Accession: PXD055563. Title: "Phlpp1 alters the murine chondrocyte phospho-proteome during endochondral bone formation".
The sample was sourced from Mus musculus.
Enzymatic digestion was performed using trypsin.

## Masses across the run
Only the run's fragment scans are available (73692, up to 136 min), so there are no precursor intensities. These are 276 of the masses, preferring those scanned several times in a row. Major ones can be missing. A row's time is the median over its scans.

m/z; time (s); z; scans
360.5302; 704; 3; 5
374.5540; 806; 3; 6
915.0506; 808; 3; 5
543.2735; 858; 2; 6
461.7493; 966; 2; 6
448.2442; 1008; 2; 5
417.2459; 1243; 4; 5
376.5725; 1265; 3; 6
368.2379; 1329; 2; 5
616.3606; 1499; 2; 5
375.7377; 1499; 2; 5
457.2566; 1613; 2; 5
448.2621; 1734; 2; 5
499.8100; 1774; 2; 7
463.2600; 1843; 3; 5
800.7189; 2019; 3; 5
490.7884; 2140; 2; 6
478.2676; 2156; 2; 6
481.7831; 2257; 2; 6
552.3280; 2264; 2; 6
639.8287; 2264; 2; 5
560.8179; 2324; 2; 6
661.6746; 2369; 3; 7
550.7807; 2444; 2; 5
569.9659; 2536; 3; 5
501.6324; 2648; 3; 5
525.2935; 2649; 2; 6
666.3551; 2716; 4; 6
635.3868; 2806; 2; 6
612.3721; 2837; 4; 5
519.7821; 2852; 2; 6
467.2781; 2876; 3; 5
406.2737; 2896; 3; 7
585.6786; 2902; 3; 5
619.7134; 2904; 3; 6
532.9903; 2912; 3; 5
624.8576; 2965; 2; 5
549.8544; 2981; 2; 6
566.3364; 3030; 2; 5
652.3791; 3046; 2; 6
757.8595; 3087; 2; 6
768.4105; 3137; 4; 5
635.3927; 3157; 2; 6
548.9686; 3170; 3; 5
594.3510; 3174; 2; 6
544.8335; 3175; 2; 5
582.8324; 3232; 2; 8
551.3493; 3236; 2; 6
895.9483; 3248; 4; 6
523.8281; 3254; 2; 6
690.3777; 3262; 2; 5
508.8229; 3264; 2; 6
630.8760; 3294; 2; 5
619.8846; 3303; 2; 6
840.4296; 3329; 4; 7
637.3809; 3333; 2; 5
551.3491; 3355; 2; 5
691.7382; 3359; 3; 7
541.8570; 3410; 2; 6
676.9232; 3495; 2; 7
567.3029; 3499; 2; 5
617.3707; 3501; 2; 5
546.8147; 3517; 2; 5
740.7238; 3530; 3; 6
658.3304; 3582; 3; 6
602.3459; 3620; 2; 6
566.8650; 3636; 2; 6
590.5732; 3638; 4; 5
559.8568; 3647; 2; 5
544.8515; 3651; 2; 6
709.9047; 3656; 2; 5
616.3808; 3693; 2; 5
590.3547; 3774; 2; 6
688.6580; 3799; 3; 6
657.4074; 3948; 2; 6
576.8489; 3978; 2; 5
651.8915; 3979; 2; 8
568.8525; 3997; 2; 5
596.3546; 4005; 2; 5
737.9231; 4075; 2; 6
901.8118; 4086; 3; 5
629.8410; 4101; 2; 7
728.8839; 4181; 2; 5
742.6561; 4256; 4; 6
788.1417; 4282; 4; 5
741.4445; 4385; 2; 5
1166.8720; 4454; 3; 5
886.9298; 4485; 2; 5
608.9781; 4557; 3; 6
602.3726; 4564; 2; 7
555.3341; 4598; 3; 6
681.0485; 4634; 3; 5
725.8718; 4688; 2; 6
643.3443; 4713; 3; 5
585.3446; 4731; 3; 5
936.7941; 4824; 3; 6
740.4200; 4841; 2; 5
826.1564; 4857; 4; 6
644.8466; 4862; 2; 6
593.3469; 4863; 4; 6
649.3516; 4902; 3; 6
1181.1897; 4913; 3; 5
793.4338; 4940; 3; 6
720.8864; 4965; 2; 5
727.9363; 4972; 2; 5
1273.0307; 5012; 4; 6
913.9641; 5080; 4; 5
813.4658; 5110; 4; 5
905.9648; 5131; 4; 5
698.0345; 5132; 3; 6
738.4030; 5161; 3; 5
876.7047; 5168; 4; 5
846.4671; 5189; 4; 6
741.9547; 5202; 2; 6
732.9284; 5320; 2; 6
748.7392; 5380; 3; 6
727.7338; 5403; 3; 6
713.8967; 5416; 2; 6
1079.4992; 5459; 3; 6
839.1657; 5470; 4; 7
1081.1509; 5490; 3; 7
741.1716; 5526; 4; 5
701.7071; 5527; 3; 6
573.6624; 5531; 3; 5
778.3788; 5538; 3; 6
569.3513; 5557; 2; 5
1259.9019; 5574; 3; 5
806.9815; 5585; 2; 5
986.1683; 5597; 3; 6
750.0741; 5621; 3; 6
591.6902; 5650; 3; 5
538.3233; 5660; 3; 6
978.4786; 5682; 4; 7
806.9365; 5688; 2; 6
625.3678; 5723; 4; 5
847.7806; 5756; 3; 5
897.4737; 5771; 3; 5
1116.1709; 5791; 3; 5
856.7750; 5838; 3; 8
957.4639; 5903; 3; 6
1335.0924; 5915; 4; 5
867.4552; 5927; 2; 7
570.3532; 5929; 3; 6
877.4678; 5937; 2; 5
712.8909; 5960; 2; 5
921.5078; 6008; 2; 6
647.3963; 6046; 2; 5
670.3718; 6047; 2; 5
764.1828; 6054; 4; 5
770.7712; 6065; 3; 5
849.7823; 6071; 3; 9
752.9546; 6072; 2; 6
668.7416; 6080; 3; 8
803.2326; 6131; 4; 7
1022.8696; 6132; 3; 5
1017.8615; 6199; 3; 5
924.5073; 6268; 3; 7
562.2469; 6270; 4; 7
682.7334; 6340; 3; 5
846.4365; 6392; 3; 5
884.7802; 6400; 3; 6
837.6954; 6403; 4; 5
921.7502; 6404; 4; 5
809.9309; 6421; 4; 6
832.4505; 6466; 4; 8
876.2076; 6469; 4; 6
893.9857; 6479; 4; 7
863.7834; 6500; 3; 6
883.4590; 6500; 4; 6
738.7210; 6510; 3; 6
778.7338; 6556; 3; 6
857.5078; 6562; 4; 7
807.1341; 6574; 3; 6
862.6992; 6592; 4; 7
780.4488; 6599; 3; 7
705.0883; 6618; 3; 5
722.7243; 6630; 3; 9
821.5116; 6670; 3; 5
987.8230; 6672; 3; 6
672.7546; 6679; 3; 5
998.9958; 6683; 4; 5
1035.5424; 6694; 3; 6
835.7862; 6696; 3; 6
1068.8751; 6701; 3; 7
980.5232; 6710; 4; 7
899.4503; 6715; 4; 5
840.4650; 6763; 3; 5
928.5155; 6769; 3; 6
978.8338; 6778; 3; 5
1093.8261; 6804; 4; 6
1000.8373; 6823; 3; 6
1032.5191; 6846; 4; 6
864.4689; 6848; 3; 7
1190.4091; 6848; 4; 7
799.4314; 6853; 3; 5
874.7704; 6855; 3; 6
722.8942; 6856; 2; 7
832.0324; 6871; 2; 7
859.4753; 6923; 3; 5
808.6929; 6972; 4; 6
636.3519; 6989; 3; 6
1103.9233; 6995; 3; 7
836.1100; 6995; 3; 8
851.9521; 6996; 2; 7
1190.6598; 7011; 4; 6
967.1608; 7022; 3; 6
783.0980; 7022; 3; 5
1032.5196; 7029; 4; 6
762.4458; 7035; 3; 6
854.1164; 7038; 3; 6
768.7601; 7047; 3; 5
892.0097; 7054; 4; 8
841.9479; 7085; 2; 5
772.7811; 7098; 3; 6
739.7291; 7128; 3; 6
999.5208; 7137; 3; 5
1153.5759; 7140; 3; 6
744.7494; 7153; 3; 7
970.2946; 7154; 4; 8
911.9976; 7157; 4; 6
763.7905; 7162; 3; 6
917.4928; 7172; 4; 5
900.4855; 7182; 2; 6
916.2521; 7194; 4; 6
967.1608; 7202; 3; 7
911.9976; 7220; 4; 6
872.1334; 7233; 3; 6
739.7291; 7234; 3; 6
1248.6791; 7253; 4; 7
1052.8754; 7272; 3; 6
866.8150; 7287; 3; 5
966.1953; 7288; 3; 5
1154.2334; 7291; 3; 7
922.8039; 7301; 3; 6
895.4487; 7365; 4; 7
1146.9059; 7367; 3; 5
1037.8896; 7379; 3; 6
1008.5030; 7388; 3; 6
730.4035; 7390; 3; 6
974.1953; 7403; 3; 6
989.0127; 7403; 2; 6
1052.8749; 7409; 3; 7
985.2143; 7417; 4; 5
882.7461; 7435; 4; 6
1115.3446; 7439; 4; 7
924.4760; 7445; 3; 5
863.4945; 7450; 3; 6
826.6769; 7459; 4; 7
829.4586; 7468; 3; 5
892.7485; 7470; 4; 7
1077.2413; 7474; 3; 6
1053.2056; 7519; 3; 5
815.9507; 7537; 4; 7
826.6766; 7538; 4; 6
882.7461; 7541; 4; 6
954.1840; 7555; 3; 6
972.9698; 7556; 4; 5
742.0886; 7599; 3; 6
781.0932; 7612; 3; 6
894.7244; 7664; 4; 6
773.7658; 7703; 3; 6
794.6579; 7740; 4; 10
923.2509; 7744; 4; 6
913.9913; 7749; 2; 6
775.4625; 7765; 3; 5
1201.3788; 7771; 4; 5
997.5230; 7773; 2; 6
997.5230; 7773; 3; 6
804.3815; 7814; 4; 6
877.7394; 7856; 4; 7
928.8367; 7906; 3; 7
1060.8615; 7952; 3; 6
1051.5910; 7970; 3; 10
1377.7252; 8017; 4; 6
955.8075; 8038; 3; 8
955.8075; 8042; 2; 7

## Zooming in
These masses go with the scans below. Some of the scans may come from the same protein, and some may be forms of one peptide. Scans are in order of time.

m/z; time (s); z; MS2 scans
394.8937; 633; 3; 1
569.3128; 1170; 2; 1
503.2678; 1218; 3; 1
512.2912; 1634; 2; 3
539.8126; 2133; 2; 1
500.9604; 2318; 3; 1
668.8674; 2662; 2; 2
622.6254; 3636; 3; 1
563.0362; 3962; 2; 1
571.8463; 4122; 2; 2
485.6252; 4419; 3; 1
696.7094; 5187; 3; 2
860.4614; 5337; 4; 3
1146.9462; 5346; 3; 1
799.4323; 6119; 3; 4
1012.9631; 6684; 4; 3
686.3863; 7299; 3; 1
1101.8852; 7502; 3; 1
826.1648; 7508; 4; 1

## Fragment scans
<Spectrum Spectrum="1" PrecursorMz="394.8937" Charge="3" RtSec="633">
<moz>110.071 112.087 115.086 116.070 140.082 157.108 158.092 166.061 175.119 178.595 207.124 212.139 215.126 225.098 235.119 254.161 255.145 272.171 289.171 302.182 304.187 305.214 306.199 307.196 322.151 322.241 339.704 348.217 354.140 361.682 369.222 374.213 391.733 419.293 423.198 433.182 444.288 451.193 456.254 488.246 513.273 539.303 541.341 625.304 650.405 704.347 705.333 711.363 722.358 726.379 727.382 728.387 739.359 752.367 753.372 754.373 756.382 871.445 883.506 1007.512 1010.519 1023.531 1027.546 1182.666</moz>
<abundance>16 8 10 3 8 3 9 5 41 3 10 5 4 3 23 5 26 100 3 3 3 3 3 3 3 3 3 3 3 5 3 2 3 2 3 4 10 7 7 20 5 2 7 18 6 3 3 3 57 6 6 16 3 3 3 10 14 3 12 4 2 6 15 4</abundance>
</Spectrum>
Best hit: [TMTpro]-RPHSEPR
ID confidence: very high, 99%
Protein: Leukocyte cell-derived chemotaxin 1 (Cnmd, Q9Z1F6)
Assigned peaks:
110.071: imm. H
112.087: imm. R-NH3
157.108: y1-H2O
158.092: y1-NH3
175.119: y1
207.124: int PH-CO
225.098: int HS
235.119: int PH
254.161: y2-H2O
255.145: y2-NH3
272.171: y2
305.214: whole tag
322.151: int PHS
339.704: b3-NH3++
348.217: b3++
354.140: int HSE
361.682: y6++
391.733: b4++
451.193: int PHSE
456.254: b5++
488.246: y4
541.341: b2-NH3
625.304: y5
704.347: y6-H2O
705.333: y6-NH3
722.358: y6
1182.666: precursor

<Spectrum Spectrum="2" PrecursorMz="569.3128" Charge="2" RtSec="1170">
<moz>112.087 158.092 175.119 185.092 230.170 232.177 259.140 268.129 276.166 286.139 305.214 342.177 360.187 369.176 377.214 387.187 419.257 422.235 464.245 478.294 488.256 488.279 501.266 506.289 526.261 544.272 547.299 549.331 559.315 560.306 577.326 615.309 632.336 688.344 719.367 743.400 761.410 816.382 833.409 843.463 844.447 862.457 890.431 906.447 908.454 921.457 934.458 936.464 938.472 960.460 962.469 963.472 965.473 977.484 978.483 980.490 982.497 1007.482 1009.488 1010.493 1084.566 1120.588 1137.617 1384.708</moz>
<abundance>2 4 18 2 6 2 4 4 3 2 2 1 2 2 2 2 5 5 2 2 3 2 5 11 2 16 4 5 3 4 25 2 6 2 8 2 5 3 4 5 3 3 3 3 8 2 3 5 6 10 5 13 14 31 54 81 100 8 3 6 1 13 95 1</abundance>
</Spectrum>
Best hit: [TMTpro]-NSAPSTTR
ID confidence: very high, 99%
Protein: Leukocyte cell-derived chemotaxin 1 (Cnmd, Q9Z1F6)
Assigned peaks:
112.087: imm. R-NH3
158.092: y1-NH3
175.119: y1
259.140: y2-NH3
268.129: int PST-H2O
276.166: y2
286.139: int PST
305.214: whole tag
360.187: y7++
377.214: y3
387.187: int PSTT
419.257: b1
464.245: y4
478.294: a2
488.279: b2-H2O
506.289: b2
544.272: y5-NH3
549.331: a3
559.315: b3-H2O
560.306: precursor-H2O++
577.326: b3
615.309: y6-NH3
632.336: y6
719.367: y7
743.400: b5-H2O
761.410: b5
844.447: b6-H2O
862.457: b6
1137.617: precursor

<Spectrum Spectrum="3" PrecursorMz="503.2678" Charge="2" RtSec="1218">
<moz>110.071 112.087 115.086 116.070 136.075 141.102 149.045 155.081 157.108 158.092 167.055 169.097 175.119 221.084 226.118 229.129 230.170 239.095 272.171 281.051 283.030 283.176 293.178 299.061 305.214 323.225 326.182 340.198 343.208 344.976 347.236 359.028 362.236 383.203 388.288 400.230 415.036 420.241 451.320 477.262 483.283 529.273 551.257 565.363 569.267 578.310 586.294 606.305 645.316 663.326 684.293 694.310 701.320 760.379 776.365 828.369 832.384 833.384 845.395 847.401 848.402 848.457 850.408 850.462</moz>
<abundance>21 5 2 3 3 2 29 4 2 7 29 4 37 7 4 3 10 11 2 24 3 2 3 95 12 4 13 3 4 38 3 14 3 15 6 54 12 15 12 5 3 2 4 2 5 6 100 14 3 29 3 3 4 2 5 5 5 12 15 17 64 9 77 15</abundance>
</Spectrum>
Best hit: [TMTpro]-DGEGPAR
ID confidence: very high, 99%
Protein: Inactive C-alpha-formylglycine-generating enzyme 2 (Sumf2, Q8BPG6)
Assigned peaks:
112.087: imm. R-NH3
157.108: y1-H2O
158.092: y1-NH3
175.119: y1
226.118: int GPA
229.129: y2-NH3
305.214: whole tag
326.182: y3-NH3
343.208: y3
383.203: y4-NH3
400.230: y4
420.241: b1
477.262: b2
529.273: y5
569.267: y6-NH3
578.310: a3
586.294: y6
606.305: b3
645.316: b4-H2O
663.326: b4
760.379: b5

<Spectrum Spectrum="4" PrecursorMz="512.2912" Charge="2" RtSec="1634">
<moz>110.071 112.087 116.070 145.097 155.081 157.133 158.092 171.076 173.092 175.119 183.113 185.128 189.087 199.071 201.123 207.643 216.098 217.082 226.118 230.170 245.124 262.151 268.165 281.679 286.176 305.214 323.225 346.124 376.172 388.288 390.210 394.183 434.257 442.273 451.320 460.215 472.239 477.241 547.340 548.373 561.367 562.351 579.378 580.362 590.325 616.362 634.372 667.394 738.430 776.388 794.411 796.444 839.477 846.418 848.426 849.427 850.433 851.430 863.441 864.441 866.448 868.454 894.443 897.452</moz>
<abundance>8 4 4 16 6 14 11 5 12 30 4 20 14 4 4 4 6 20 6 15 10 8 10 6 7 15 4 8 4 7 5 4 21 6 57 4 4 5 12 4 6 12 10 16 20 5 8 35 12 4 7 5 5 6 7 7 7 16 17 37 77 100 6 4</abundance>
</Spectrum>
Best hit: [TMTpro]-ELSGASR
ID confidence: very high, 98%
Protein: Isoform 2 of Doublesex- and mab-3-related transcription factor C1 (Dmrtc1, Q9D9R7-2)
Assigned peaks:
112.087: imm. R-NH3
158.092: y1-NH3
175.119: y1
245.124: y2-NH3
262.151: y2
305.214: whole tag
390.210: y4
434.257: b1
460.215: y5-NH3
477.241: y5
547.340: b2
590.325: y6
616.362: b3-H2O
634.372: b3

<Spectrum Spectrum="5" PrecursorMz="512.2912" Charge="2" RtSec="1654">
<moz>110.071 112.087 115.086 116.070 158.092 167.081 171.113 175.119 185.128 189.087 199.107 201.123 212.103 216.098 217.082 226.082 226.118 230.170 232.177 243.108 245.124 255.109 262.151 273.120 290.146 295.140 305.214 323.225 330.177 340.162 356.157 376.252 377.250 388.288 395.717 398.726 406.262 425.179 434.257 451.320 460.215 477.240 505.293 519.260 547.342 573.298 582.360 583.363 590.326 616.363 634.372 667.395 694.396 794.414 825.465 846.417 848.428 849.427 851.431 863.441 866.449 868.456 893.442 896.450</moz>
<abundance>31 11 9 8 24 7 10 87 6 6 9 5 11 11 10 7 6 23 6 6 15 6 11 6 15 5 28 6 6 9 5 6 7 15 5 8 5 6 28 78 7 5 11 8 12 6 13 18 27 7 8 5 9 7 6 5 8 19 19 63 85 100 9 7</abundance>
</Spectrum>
Same precursor as scan 4 and at about the same time. Recurring here: that scan's b1, b2, b3, y1, y2, y5 and y6.
Best hit: [TMTpro]-ELSGASR
ID confidence: high, 95%
Protein: Isoform 2 of Doublesex- and mab-3-related transcription factor C1 (Dmrtc1, Q9D9R7-2)
Assigned peaks:
112.087: imm. R-NH3
158.092: y1-NH3
175.119: y1
216.098: int SGA
245.124: y2-NH3
262.151: y2
305.214: whole tag
406.262: a1
434.257: b1
460.215: y5-NH3
477.240: y5
547.342: b2
573.298: y6-NH3
590.326: y6
616.363: b3-H2O
634.372: b3

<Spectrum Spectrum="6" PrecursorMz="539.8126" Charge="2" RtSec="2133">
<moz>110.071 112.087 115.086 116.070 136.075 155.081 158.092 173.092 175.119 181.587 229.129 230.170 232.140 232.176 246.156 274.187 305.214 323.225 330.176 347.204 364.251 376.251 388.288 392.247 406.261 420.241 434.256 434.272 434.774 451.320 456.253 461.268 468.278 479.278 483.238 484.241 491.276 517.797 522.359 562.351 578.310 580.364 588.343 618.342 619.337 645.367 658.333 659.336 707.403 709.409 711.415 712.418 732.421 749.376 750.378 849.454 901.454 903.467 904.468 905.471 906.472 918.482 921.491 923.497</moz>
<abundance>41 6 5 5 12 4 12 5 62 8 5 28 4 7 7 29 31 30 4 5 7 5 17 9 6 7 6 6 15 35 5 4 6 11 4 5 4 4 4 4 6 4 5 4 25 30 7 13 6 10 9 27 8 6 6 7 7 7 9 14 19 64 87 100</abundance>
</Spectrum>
Best hit: [TMTpro]-EGQLTAR
ID confidence: very high, 99%
Protein: Protein O-glucosyltransferase 3 (Poglut3, G5E897)
Assigned peaks:
112.087: imm. R-NH3
158.092: y1-NH3
175.119: y1
229.129: y2-NH3
246.156: y2
305.214: whole tag
330.176: y3-NH3
347.204: y3
406.261: a1
434.256: b1
491.276: b2
588.343: y5
619.337: b3
645.367: y6
732.421: b4

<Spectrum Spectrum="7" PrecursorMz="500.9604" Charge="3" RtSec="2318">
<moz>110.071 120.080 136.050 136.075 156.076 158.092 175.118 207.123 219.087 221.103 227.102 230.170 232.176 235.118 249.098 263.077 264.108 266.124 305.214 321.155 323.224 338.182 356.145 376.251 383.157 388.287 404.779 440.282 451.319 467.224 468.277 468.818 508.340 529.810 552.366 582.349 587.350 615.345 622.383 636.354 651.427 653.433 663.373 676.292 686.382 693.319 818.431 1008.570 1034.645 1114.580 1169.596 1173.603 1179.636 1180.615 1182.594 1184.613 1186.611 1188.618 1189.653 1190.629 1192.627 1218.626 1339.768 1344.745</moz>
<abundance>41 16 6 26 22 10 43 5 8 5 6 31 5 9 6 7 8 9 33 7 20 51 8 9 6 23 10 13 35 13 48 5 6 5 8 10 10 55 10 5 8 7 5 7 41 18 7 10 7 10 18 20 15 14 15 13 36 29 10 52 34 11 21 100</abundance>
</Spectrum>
Best hit: [TMTpro]-AK[TMTpro]PEEYR
ID confidence: very high, 99%
Protein: Conserved oligomeric Golgi complex subunit 7 (Cog7, Q3UM29)
Assigned peaks:
136.075: imm. Y
158.092: y1-NH3
175.118: y1
305.214: whole tag
321.155: y2-NH3
338.182: y2
376.251: b1
404.779: b2++
467.224: y3
582.349: b5++
676.292: y5-NH3
693.319: y5
1034.645: b4

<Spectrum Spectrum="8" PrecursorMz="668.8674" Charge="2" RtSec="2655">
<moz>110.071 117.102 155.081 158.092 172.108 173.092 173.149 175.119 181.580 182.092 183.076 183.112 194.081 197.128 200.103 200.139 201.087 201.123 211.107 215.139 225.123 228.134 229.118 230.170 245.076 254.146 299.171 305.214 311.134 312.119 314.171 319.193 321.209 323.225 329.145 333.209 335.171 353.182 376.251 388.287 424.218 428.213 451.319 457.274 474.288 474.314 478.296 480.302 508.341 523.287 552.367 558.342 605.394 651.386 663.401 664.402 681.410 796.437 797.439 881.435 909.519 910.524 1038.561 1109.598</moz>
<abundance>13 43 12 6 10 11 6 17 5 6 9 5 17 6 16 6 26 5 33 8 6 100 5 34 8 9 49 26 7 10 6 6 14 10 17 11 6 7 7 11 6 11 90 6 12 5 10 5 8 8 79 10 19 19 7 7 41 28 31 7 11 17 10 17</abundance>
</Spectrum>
Best hit: VQAELDETK[TMTpro]
ID confidence: very high, 99%
Protein: Synaptobrevin homolog YKT6 (Ykt6, Q9CQW1)
Assigned peaks:
172.108: int QA-CO
173.092: int AE-CO
183.076: int AE-H2O
200.103: int QA
200.139: a2
201.087: int AE
201.123: int LD-CO
211.107: b2-NH3
228.134: b2
229.118: int LD
245.076: int DE
299.171: b3
305.214: whole tag
311.134: int QAE-H2O
314.171: int AEL
329.145: int QAE
428.213: b4
451.319: y1
523.287: b5-H2O
552.367: y2
663.401: y3-H2O
681.410: y3
796.437: y4
909.519: y5
1038.561: y6
1109.598: y7

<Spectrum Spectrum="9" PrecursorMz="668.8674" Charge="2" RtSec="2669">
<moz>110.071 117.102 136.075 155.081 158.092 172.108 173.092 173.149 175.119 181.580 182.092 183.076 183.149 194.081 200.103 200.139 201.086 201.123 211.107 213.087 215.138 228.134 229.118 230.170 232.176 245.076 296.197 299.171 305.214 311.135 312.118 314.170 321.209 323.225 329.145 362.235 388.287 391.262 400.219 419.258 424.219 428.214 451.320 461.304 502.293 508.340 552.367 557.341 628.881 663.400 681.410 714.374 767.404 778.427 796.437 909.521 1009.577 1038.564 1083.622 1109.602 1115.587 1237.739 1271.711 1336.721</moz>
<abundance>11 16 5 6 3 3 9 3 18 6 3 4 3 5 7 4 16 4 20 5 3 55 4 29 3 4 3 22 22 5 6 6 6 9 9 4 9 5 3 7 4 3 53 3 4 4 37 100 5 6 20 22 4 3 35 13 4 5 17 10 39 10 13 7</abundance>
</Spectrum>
Same precursor as scan 8 and at about the same time. Recurring here: scan 8's b4, y1, y2, y3, y4, y5, y6 and y7.
Best hit: VQAELDETK[TMTpro]
ID confidence: very high, 99%
Protein: Synaptobrevin homolog YKT6 (Ykt6, Q9CQW1)
Assigned peaks:
200.139: a2
211.107: b2-NH3
228.134: b2
299.171: b3
305.214: whole tag
311.135: int QAE-H2O
314.170: int AEL
329.145: int QAE
400.219: a4
428.214: b4
451.320: y1
552.367: y2
663.400: y3-H2O
681.410: y3
778.427: y4-H2O
796.437: y4
909.521: y5
1038.564: y6
1109.602: y7
1336.721: precursor

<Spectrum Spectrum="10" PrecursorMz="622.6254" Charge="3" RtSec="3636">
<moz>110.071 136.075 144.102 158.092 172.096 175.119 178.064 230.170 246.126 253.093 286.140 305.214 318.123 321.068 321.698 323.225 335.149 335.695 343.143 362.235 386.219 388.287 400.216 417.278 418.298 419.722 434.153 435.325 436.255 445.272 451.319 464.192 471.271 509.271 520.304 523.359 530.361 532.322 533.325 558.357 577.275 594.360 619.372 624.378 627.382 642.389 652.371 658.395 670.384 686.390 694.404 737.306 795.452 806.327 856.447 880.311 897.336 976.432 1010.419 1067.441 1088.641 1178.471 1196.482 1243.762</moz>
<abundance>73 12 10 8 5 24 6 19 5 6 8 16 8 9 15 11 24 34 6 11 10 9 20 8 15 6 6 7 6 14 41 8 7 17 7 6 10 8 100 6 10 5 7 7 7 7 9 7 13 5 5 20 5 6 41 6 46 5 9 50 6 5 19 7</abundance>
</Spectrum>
Best hit: [TMTpro]-LDHEGIC[Carbamidomethyl]C[Carbamidomethyl]IEC[Carbamidomethyl]R
ID confidence: very high, 99%
Protein: Leukocyte cell-derived chemotaxin 1 (Cnmd, Q9Z1F6)
Assigned peaks:
110.071: imm. H
158.092: y1-NH3
175.119: y1
253.093: int DH
305.214: whole tag
318.123: y2-NH3
321.068: int C[Carbamidomethyl]C[Carbamidomethyl]
335.149: y2
335.695: b3++
400.216: b4++
418.298: b1
419.722: b5-H2O++
434.153: int IC[Carbamidomethyl]C[Carbamidomethyl]
464.192: y3
533.325: b2
577.275: y4
642.389: a3
652.371: b3-H2O
670.384: b3
737.306: y5
856.447: b5
880.311: y6-NH3
897.336: y6
1010.419: y7
1067.441: y8
1178.471: y9-H2O
1196.482: y9

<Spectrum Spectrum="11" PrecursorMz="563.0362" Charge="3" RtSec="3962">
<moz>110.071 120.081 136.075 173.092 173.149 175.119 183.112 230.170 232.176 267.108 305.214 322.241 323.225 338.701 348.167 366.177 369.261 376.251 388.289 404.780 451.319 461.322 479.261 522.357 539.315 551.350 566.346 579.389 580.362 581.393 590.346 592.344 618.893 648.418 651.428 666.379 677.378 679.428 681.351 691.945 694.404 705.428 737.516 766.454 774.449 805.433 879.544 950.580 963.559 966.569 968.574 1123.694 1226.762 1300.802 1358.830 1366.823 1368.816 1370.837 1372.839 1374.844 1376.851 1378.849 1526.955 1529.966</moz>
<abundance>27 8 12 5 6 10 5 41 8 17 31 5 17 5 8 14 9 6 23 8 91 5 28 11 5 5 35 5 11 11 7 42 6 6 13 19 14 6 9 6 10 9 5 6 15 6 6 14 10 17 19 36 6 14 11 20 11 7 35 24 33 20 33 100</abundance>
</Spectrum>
Best hit: [TMTpro]-K[TMTpro]AISDLK[TMTpro]
ID confidence: very high, 99%
Protein: DnaJ homolog subfamily C member 3 (Dnajc3, Q91YW3)
Assigned peaks:
305.214: whole tag
369.261: b1++
404.780: b2++
451.319: y1
461.322: b3++
618.893: b6++
679.428: y3
737.516: b1
879.544: y5
950.580: y6
1123.694: b5

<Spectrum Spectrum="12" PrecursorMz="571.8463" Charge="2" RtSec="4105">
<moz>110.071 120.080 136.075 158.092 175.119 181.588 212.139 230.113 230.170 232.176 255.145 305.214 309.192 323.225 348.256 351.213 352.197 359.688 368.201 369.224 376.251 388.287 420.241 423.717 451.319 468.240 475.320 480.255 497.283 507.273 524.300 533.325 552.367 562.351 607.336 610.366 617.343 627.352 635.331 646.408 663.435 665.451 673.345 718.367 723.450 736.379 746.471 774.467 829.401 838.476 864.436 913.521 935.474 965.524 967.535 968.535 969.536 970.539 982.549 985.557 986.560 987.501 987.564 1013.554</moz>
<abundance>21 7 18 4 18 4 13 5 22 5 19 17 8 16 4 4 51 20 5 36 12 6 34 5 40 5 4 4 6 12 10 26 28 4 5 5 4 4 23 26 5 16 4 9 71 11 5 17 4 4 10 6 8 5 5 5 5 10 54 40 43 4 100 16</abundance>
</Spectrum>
Best hit: [TMTpro]-DLLQPPR
ID confidence: very high, 99%
Protein: Protein O-glucosyltransferase 3 (Poglut3, G5E897)
Assigned peaks:
158.092: y1-NH3
175.119: y1
255.145: y2-NH3
305.214: whole tag
351.213: y3-H2O
352.197: y3-NH3
369.224: y3
420.241: b1
480.255: y4-NH3
497.283: y4
533.325: b2
610.366: y5
646.408: b3
723.450: y6
746.471: a4
774.467: b4
Apparently also in the isolation window: [TMTpro]-DSQTQAILTK[TMTpro]/3 at m/z 571.67, with y1 451.319, b2 507.273, y2 552.367, b3 635.331, y3 665.451, b4 736.379, b5 864.436, b6 935.474

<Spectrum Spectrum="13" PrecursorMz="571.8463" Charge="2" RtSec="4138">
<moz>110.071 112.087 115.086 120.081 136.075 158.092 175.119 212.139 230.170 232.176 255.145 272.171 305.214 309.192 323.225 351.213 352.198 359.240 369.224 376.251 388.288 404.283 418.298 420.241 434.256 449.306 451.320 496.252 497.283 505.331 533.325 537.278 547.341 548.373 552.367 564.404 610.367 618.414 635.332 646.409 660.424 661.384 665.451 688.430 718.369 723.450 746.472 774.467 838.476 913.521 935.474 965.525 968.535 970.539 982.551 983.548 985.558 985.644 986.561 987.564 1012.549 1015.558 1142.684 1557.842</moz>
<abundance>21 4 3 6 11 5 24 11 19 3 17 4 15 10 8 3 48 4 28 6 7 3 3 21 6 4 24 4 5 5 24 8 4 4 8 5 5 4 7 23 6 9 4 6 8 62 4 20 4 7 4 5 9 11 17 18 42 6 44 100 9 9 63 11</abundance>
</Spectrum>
Same precursor as scan 12. Shared peaks include scan 12's b2, b3, b4, y1, y3, y4, y5 and y6.
Best hit: [TMTpro]-DLLQPPR
ID confidence: very high, 99%
Protein: Protein O-glucosyltransferase 3 (Poglut3, G5E897)
Assigned peaks:
112.087: imm. R-NH3
158.092: y1-NH3
175.119: y1
255.145: y2-NH3
272.171: y2
305.214: whole tag
351.213: y3-H2O
352.198: y3-NH3
369.224: y3
420.241: b1
497.283: y4
505.331: a2
533.325: b2
610.367: y5
618.414: a3
646.409: b3
723.450: y6
746.472: a4
774.467: b4
1142.684: precursor

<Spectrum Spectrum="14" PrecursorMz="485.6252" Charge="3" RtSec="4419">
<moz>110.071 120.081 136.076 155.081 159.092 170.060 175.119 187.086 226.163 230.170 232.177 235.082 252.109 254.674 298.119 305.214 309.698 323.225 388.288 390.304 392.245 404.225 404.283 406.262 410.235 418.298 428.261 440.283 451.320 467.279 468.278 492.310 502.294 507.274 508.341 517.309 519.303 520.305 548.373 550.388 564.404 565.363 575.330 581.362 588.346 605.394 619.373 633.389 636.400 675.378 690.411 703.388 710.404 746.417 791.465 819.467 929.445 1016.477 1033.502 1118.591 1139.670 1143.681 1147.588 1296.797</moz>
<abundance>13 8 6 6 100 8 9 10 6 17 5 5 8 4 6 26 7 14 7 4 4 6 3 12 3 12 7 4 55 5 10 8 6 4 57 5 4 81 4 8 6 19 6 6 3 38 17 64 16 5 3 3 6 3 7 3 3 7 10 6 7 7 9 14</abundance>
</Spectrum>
Best hit: [TMTpro]-TNLWQGK[TMTpro]
ID confidence: very high, 99%
Protein: Inactive C-alpha-formylglycine-generating enzyme 2 (Sumf2, Q8BPG6)
Assigned peaks:
159.092: imm. W
226.163: y1++
254.674: y2++
305.214: whole tag
406.262: b1
451.320: y1
492.310: a2
502.294: b2-H2O
508.341: y2
520.305: b2
605.394: a3
619.373: y3-NH3
633.389: b3
636.400: y3
819.467: b4

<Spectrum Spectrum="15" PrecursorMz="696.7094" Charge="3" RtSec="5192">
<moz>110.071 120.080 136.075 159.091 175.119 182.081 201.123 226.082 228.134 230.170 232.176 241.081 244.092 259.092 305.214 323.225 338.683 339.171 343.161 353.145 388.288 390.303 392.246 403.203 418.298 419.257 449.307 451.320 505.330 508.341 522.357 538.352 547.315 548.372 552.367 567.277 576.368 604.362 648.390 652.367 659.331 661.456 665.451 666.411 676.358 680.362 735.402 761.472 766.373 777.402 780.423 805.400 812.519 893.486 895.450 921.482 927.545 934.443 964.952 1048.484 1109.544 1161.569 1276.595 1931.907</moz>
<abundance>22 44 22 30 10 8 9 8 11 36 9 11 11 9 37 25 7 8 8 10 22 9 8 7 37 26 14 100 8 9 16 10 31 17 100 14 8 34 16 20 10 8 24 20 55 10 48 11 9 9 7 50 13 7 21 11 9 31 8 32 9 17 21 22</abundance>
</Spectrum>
Best hit: [TMTpro]-NQEEENLDFITK[TMTpro]
ID confidence: very high, 99%
Protein: Zinc-regulated GTPase metalloprotein activator 1 (Zng1, Q8VEH6)
Assigned peaks:
120.080: imm. F
226.082: int EN-H2O
228.134: int NL
241.081: int EE-H2O
244.092: int EN
259.092: int EE
305.214: whole tag
343.161: int NLD
419.257: b1
451.320: y1
547.315: b2
552.367: y2
659.331: b3-NH3
665.451: y3
676.358: b3
777.402: a4
805.400: b4
812.519: y4
927.545: y5
934.443: b5
1048.484: b6
1161.569: b7
1276.595: b8

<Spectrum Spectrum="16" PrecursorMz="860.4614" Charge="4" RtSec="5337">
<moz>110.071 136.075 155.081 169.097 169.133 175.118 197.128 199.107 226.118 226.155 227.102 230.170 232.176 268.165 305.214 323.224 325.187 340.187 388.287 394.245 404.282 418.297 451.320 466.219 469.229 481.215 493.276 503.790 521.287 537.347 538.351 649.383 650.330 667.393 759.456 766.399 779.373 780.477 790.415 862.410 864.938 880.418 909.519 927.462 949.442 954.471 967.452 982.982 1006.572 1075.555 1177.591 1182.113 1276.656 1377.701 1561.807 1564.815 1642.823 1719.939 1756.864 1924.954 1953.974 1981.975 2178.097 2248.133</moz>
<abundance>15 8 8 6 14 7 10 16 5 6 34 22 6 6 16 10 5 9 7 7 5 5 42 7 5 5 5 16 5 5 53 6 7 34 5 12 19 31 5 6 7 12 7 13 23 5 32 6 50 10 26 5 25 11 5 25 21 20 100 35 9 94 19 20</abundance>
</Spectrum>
Best hit: [TMTpro]-SEEETSPLVTHQNPAGPVAIAPELESK[TMTpro]
ID confidence: very high, 99%
Protein: Neutral amino acid transporter A (Slc1a4, O35874)
Assigned peaks:
110.071: imm. H
155.081: int GP
169.097: int PA
169.133: int PV-CO
197.128: int PV
199.107: int PE-CO
226.118: int PAG
227.102: int PE
268.165: int PVA
305.214: whole tag
325.187: int AGPV
340.187: int PEL
451.320: y1
469.229: int PELE
481.215: int THQN
493.276: int PAGPVA
503.790: y6++
521.287: b2
538.351: y2
649.383: y3-H2O
650.330: b3
667.393: y3
779.373: b4
780.477: y4
862.410: b5-H2O
880.418: b5
909.519: y5
927.462: b14++
949.442: b6-H2O
954.471: b15-NH3++
967.452: b6
982.982: b16-NH3++
1006.572: y6
1177.591: b8
1276.656: b9
1377.701: b10
1642.823: b12
1756.864: b13
1924.954: b15
1953.974: a16
1981.975: b16
2178.097: b18

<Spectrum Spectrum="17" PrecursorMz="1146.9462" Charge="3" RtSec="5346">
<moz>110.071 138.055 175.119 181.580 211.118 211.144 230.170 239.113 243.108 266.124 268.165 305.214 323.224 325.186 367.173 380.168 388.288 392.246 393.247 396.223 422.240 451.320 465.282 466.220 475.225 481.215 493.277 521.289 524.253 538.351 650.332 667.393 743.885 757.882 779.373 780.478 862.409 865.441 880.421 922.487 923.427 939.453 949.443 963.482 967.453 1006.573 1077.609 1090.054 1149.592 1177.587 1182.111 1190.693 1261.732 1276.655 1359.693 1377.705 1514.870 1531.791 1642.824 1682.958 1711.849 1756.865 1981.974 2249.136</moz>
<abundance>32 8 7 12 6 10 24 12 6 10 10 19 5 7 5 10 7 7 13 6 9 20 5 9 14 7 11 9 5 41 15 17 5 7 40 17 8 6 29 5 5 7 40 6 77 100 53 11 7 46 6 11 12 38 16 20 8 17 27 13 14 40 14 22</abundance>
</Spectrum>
The same neutral mass as scan 16, at another charge and at about the same time. Shared peaks include scan 16's b12, b13, b16, y1, y2, y3, y4 and y6.
Best hit: [TMTpro]-SEEETSPLVTHQNPAGPVAIAPELESK[TMTpro]
ID confidence: very high, 99%
Protein: Neutral amino acid transporter A (Slc1a4, O35874)
Assigned peaks:
110.071: imm. H
211.118: int TH-CO
211.144: int PL
239.113: int TH
243.108: int QN
266.124: int HQ
268.165: int PVA
305.214: whole tag
325.186: int AGPV
367.173: int THQ
380.168: int HQN
392.246: b1
422.240: int PAGPV
451.320: y1
481.215: int THQN
493.277: int PAGPVA
521.289: b2
538.351: y2
650.332: b3
667.393: y3
757.882: b11++
779.373: b4
780.478: y4
862.409: b5-H2O
880.421: b5
939.453: a6
949.443: b6-H2O
967.453: b6
1006.573: y6
1077.609: y7
1149.592: a8
1177.587: b8
1190.693: y8
1261.732: y9
1276.655: b9
1359.693: b10-H2O
1377.705: b10
1514.870: y12
1642.824: b12
1682.958: y14
1756.865: b13
1981.974: b16
2249.136: b19

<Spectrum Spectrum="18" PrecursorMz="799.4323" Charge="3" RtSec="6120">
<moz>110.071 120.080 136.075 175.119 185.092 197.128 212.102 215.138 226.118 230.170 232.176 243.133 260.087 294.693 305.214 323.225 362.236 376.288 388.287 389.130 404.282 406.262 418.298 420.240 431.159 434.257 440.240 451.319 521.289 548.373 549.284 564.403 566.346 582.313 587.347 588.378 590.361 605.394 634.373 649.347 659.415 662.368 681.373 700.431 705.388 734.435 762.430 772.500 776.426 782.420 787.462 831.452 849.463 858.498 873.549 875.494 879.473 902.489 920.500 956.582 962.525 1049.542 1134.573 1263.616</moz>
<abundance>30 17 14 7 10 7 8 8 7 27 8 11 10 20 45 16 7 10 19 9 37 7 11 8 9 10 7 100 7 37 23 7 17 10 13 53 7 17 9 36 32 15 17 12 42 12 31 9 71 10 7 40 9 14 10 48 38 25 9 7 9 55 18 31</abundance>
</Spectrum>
Best hit: [TMTpro]-VWDAVSGDELM[Oxidation]TLAHK[TMTpro]
ID confidence: very high, 99%
Protein: Serine-threonine kinase receptor-associated protein (Strap, Q9Z1Z2)
Assigned peaks:
110.071: imm. H
197.128: int TL-H2O
215.138: int TL
243.133: int EL
260.087: int SGD
294.693: y2++
305.214: whole tag
376.288: a1
389.130: int SGDE
404.282: b1
451.319: y1
588.378: y2
590.361: b2
659.415: y3
705.388: b3
772.500: y4
776.426: b4
873.549: y5
875.494: b5
956.582: y6-CH4SO
962.525: b6
1134.573: b8
1263.616: b9

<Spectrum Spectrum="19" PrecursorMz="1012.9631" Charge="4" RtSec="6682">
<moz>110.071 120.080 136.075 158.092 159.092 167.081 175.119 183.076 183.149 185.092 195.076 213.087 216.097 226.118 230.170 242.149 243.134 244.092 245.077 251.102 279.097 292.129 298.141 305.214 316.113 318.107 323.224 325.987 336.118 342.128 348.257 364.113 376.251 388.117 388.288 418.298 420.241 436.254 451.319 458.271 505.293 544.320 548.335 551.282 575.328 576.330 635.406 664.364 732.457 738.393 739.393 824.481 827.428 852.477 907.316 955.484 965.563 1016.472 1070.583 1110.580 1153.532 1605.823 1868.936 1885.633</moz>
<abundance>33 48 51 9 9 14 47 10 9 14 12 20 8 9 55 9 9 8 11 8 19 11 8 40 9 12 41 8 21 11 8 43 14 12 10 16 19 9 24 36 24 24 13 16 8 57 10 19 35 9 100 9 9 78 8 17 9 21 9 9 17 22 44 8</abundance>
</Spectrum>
Best hit: [TMTpro]-AEAYLIEEM[Oxidation]YDEAIQDYEAAQEHNENDQQIR
ID confidence: high, 90%
Protein: DnaJ homolog subfamily C member 3 (Dnajc3, Q91YW3)
Assigned peaks:
110.071: imm. H
136.075: imm. Y
158.092: y1-NH3
175.119: y1
305.214: whole tag
316.113: int DEA
348.257: a1
376.251: b1
505.293: b2
544.320: y4
548.335: a3
576.330: b3
739.393: b4
824.481: a5
852.477: b5
965.563: b6
1016.472: y8
1153.532: y9

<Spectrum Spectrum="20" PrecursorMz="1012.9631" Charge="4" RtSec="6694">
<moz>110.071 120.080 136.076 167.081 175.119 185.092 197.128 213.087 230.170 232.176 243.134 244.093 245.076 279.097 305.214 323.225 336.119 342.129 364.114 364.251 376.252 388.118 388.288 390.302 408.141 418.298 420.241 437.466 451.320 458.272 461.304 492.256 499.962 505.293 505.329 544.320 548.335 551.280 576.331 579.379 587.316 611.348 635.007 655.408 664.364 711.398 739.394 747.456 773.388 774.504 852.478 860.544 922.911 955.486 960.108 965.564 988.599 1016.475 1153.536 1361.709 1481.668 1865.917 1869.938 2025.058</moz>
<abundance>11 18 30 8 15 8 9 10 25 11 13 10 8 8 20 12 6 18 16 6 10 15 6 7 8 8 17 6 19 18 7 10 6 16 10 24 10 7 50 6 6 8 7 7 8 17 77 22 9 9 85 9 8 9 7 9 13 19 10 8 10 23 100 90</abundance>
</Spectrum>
The same precursor as scan 19 and at about the same time. Shared peaks include that scan's b3, b4, b5, b6, y1, y4, y8 and y9.
Best hit: [TMTpro]-AEAYLIEEM[Oxidation]YDEAIQDYEAAQEHNENDQQIR
ID confidence: high, 90%
Protein: DnaJ homolog subfamily C member 3 (Dnajc3, Q91YW3)
Assigned peaks:
110.071: imm. H
136.076: imm. Y
175.119: y1
305.214: whole tag
376.252: b1
408.141: int YDE
505.293: b2
544.320: y4
548.335: a3
576.331: b3
711.398: a4
739.394: b4
773.388: y6
852.478: b5
922.911: y15++
965.564: b6
1016.475: y8
1153.536: y9
1481.668: y12

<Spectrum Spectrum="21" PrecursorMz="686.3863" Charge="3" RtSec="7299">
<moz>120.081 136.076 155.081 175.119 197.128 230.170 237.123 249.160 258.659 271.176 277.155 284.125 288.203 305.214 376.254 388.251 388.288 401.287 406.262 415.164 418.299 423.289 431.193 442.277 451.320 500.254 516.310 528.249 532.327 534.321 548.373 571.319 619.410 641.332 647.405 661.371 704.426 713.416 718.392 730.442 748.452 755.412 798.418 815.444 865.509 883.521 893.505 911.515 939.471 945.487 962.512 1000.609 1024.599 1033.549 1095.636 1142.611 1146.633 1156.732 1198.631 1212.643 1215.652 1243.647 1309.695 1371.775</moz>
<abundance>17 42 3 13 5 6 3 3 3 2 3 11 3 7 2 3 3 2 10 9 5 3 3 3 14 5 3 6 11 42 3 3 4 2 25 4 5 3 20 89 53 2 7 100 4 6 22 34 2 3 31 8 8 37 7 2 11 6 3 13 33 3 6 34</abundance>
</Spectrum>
Best hit: [TMTpro]-TQITYLAFPGEMLLR
ID confidence: very high, 99%
Protein: Neutral amino acid transporter A (Slc1a4, O35874)
Assigned peaks:
120.081: imm. F
136.076: imm. Y
155.081: int PG
175.119: y1
249.160: int YL-CO
271.176: y2-NH3
277.155: int YL
284.125: int PGE
288.203: y2
305.214: whole tag
401.287: y3
406.262: b1
415.164: int PGEM
431.193: int FPGE
516.310: b2-H2O
528.249: int PGEML
532.327: y4
534.321: b2
619.410: a3
641.332: int PGEMLL
647.405: b3
661.371: y5
718.392: y6
730.442: b4-H2O
748.452: b4
798.418: y7-NH3
815.444: y7
883.521: a5
893.505: b5-H2O
911.515: b5
945.487: y8-NH3
962.512: y8
1024.599: b6
1033.549: y9
1095.636: b7
1146.633: y10
1309.695: y11

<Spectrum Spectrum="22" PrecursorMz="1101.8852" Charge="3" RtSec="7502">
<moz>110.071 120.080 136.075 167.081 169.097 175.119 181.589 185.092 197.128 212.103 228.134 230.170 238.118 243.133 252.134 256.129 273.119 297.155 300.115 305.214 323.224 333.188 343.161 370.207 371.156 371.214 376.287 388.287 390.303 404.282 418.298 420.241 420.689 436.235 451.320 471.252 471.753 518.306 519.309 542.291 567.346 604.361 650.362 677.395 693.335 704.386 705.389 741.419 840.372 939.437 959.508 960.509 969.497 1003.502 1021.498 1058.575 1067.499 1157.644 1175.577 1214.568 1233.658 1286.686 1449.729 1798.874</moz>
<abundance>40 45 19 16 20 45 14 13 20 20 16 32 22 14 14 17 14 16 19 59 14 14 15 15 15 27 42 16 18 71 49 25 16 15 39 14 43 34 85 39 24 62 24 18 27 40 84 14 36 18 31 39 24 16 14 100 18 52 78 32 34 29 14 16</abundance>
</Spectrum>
Best hit: [TMTpro]-DASDM[Oxidation]VQFINSILDGTVPAQGGDSIFQR picked at isotope +2
ID confidence: high, 90%
Protein: Protein disulfide-isomerase TMX3 (Tmx3, Q8BXZ1)
Assigned peaks:
120.080: imm. F
175.119: y1
305.214: whole tag
420.241: b1
650.362: y5
693.335: b4
840.372: b5
939.437: b6
1003.502: b7-CH4SO
1067.499: b7
1175.577: y11
1214.568: b8

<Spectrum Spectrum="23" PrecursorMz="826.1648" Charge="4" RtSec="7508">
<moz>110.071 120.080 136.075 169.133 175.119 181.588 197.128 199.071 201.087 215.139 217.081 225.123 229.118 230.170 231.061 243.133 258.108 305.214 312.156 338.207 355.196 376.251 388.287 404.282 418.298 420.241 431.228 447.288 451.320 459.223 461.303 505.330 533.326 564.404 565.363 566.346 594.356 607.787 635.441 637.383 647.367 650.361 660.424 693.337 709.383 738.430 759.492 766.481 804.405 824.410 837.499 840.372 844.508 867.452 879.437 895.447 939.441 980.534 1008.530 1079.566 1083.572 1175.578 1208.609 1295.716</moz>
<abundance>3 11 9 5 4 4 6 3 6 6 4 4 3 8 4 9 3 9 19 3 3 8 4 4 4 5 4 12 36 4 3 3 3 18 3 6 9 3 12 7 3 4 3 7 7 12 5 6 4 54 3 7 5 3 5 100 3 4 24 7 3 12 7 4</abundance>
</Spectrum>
Best hit: [TMTpro]-DASDM[Oxidation]VQFINSILDGTVPAQGGDSIFQR
ID confidence: high, 90%
Protein: Protein disulfide-isomerase TMX3 (Tmx3, Q8BXZ1)
Assigned peaks:
120.080: imm. F
175.119: y1
305.214: whole tag
420.241: b1
650.361: y5
693.337: b4
804.405: y7-H2O
840.372: b5
879.437: y8
939.441: b6
1175.578: y11

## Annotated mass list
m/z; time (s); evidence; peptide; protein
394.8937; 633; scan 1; [TMTpro]-RPHSEPR; Cnmd
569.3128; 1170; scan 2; [TMTpro]-NSAPSTTR; Cnmd
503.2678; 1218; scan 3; [TMTpro]-DGEGPAR; Sumf2
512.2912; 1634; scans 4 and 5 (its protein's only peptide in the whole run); [TMTpro]-ELSGASR; Dmrtc1 (rests on one peptide)
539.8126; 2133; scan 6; [TMTpro]-EGQLTAR; Poglut3
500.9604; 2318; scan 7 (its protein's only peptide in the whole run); [TMTpro]-AK[TMTpro]PEEYR; Cog7 (rests on one peptide)
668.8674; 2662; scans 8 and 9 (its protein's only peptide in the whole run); VQAELDETK[TMTpro]; Ykt6 (rests on one peptide)
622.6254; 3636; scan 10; [TMTpro]-LDHEGIC[Carbamidomethyl]C[Carbamidomethyl]IEC[Carbamidomethyl]R; Cnmd
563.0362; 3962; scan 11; [TMTpro]-K[TMTpro]AISDLK[TMTpro]; Dnajc3
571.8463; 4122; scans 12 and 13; [TMTpro]-DLLQPPR; Poglut3
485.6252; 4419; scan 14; [TMTpro]-TNLWQGK[TMTpro]; Sumf2
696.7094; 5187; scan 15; [TMTpro]-NQEEENLDFITK[TMTpro]; Zng1
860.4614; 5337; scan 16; [TMTpro]-SEEETSPLVTHQNPAGPVAIAPELESK[TMTpro]; Slc1a4
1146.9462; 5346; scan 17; [TMTpro]-SEEETSPLVTHQNPAGPVAIAPELESK[TMTpro]; Slc1a4
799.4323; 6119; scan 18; [TMTpro]-VWDAVSGDELM[Oxidation]TLAHK[TMTpro]; Strap
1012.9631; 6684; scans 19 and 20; [TMTpro]-AEAYLIEEM[Oxidation]YDEAIQDYEAAQEHNENDQQIR; Dnajc3
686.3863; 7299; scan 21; [TMTpro]-TQITYLAFPGEMLLR; Slc1a4
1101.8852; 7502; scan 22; [TMTpro]-DASDM[Oxidation]VQFINSILDGTVPAQGGDSIFQR picked at isotope +2; Tmx3
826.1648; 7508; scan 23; [TMTpro]-DASDM[Oxidation]VQFINSILDGTVPAQGGDSIFQR; Tmx3

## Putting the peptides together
- Scans 1, 2 and 10: 3 peptides of Leukocyte cell-derived chemotaxin 1 (Cnmd, Q9Z1F6). These scans cover residues 219-233 and 276-287 of its 334 residues.
- Scans 3 and 14: 2 peptides of Inactive C-alpha-formylglycine-generating enzyme 2 (Sumf2, Q8BPG6). These scans cover residues 57-63 and 200-206 of its 308 residues.
- Scans 6, 12 and 13: 2 peptides of Protein O-glucosyltransferase 3 (Poglut3, G5E897). These scans cover residues 439-452 of its 503 residues.
- Scans 11, 19 and 20: 2 peptides of DnaJ homolog subfamily C member 3 (Dnajc3, Q91YW3). These scans cover residues 206-212 and 347-377 of its 504 residues.
- Scans 16, 17 and 21: 2 peptides of Neutral amino acid transporter A (Slc1a4, O35874). These scans cover residues 70-84 and 502-528 of its 532 residues.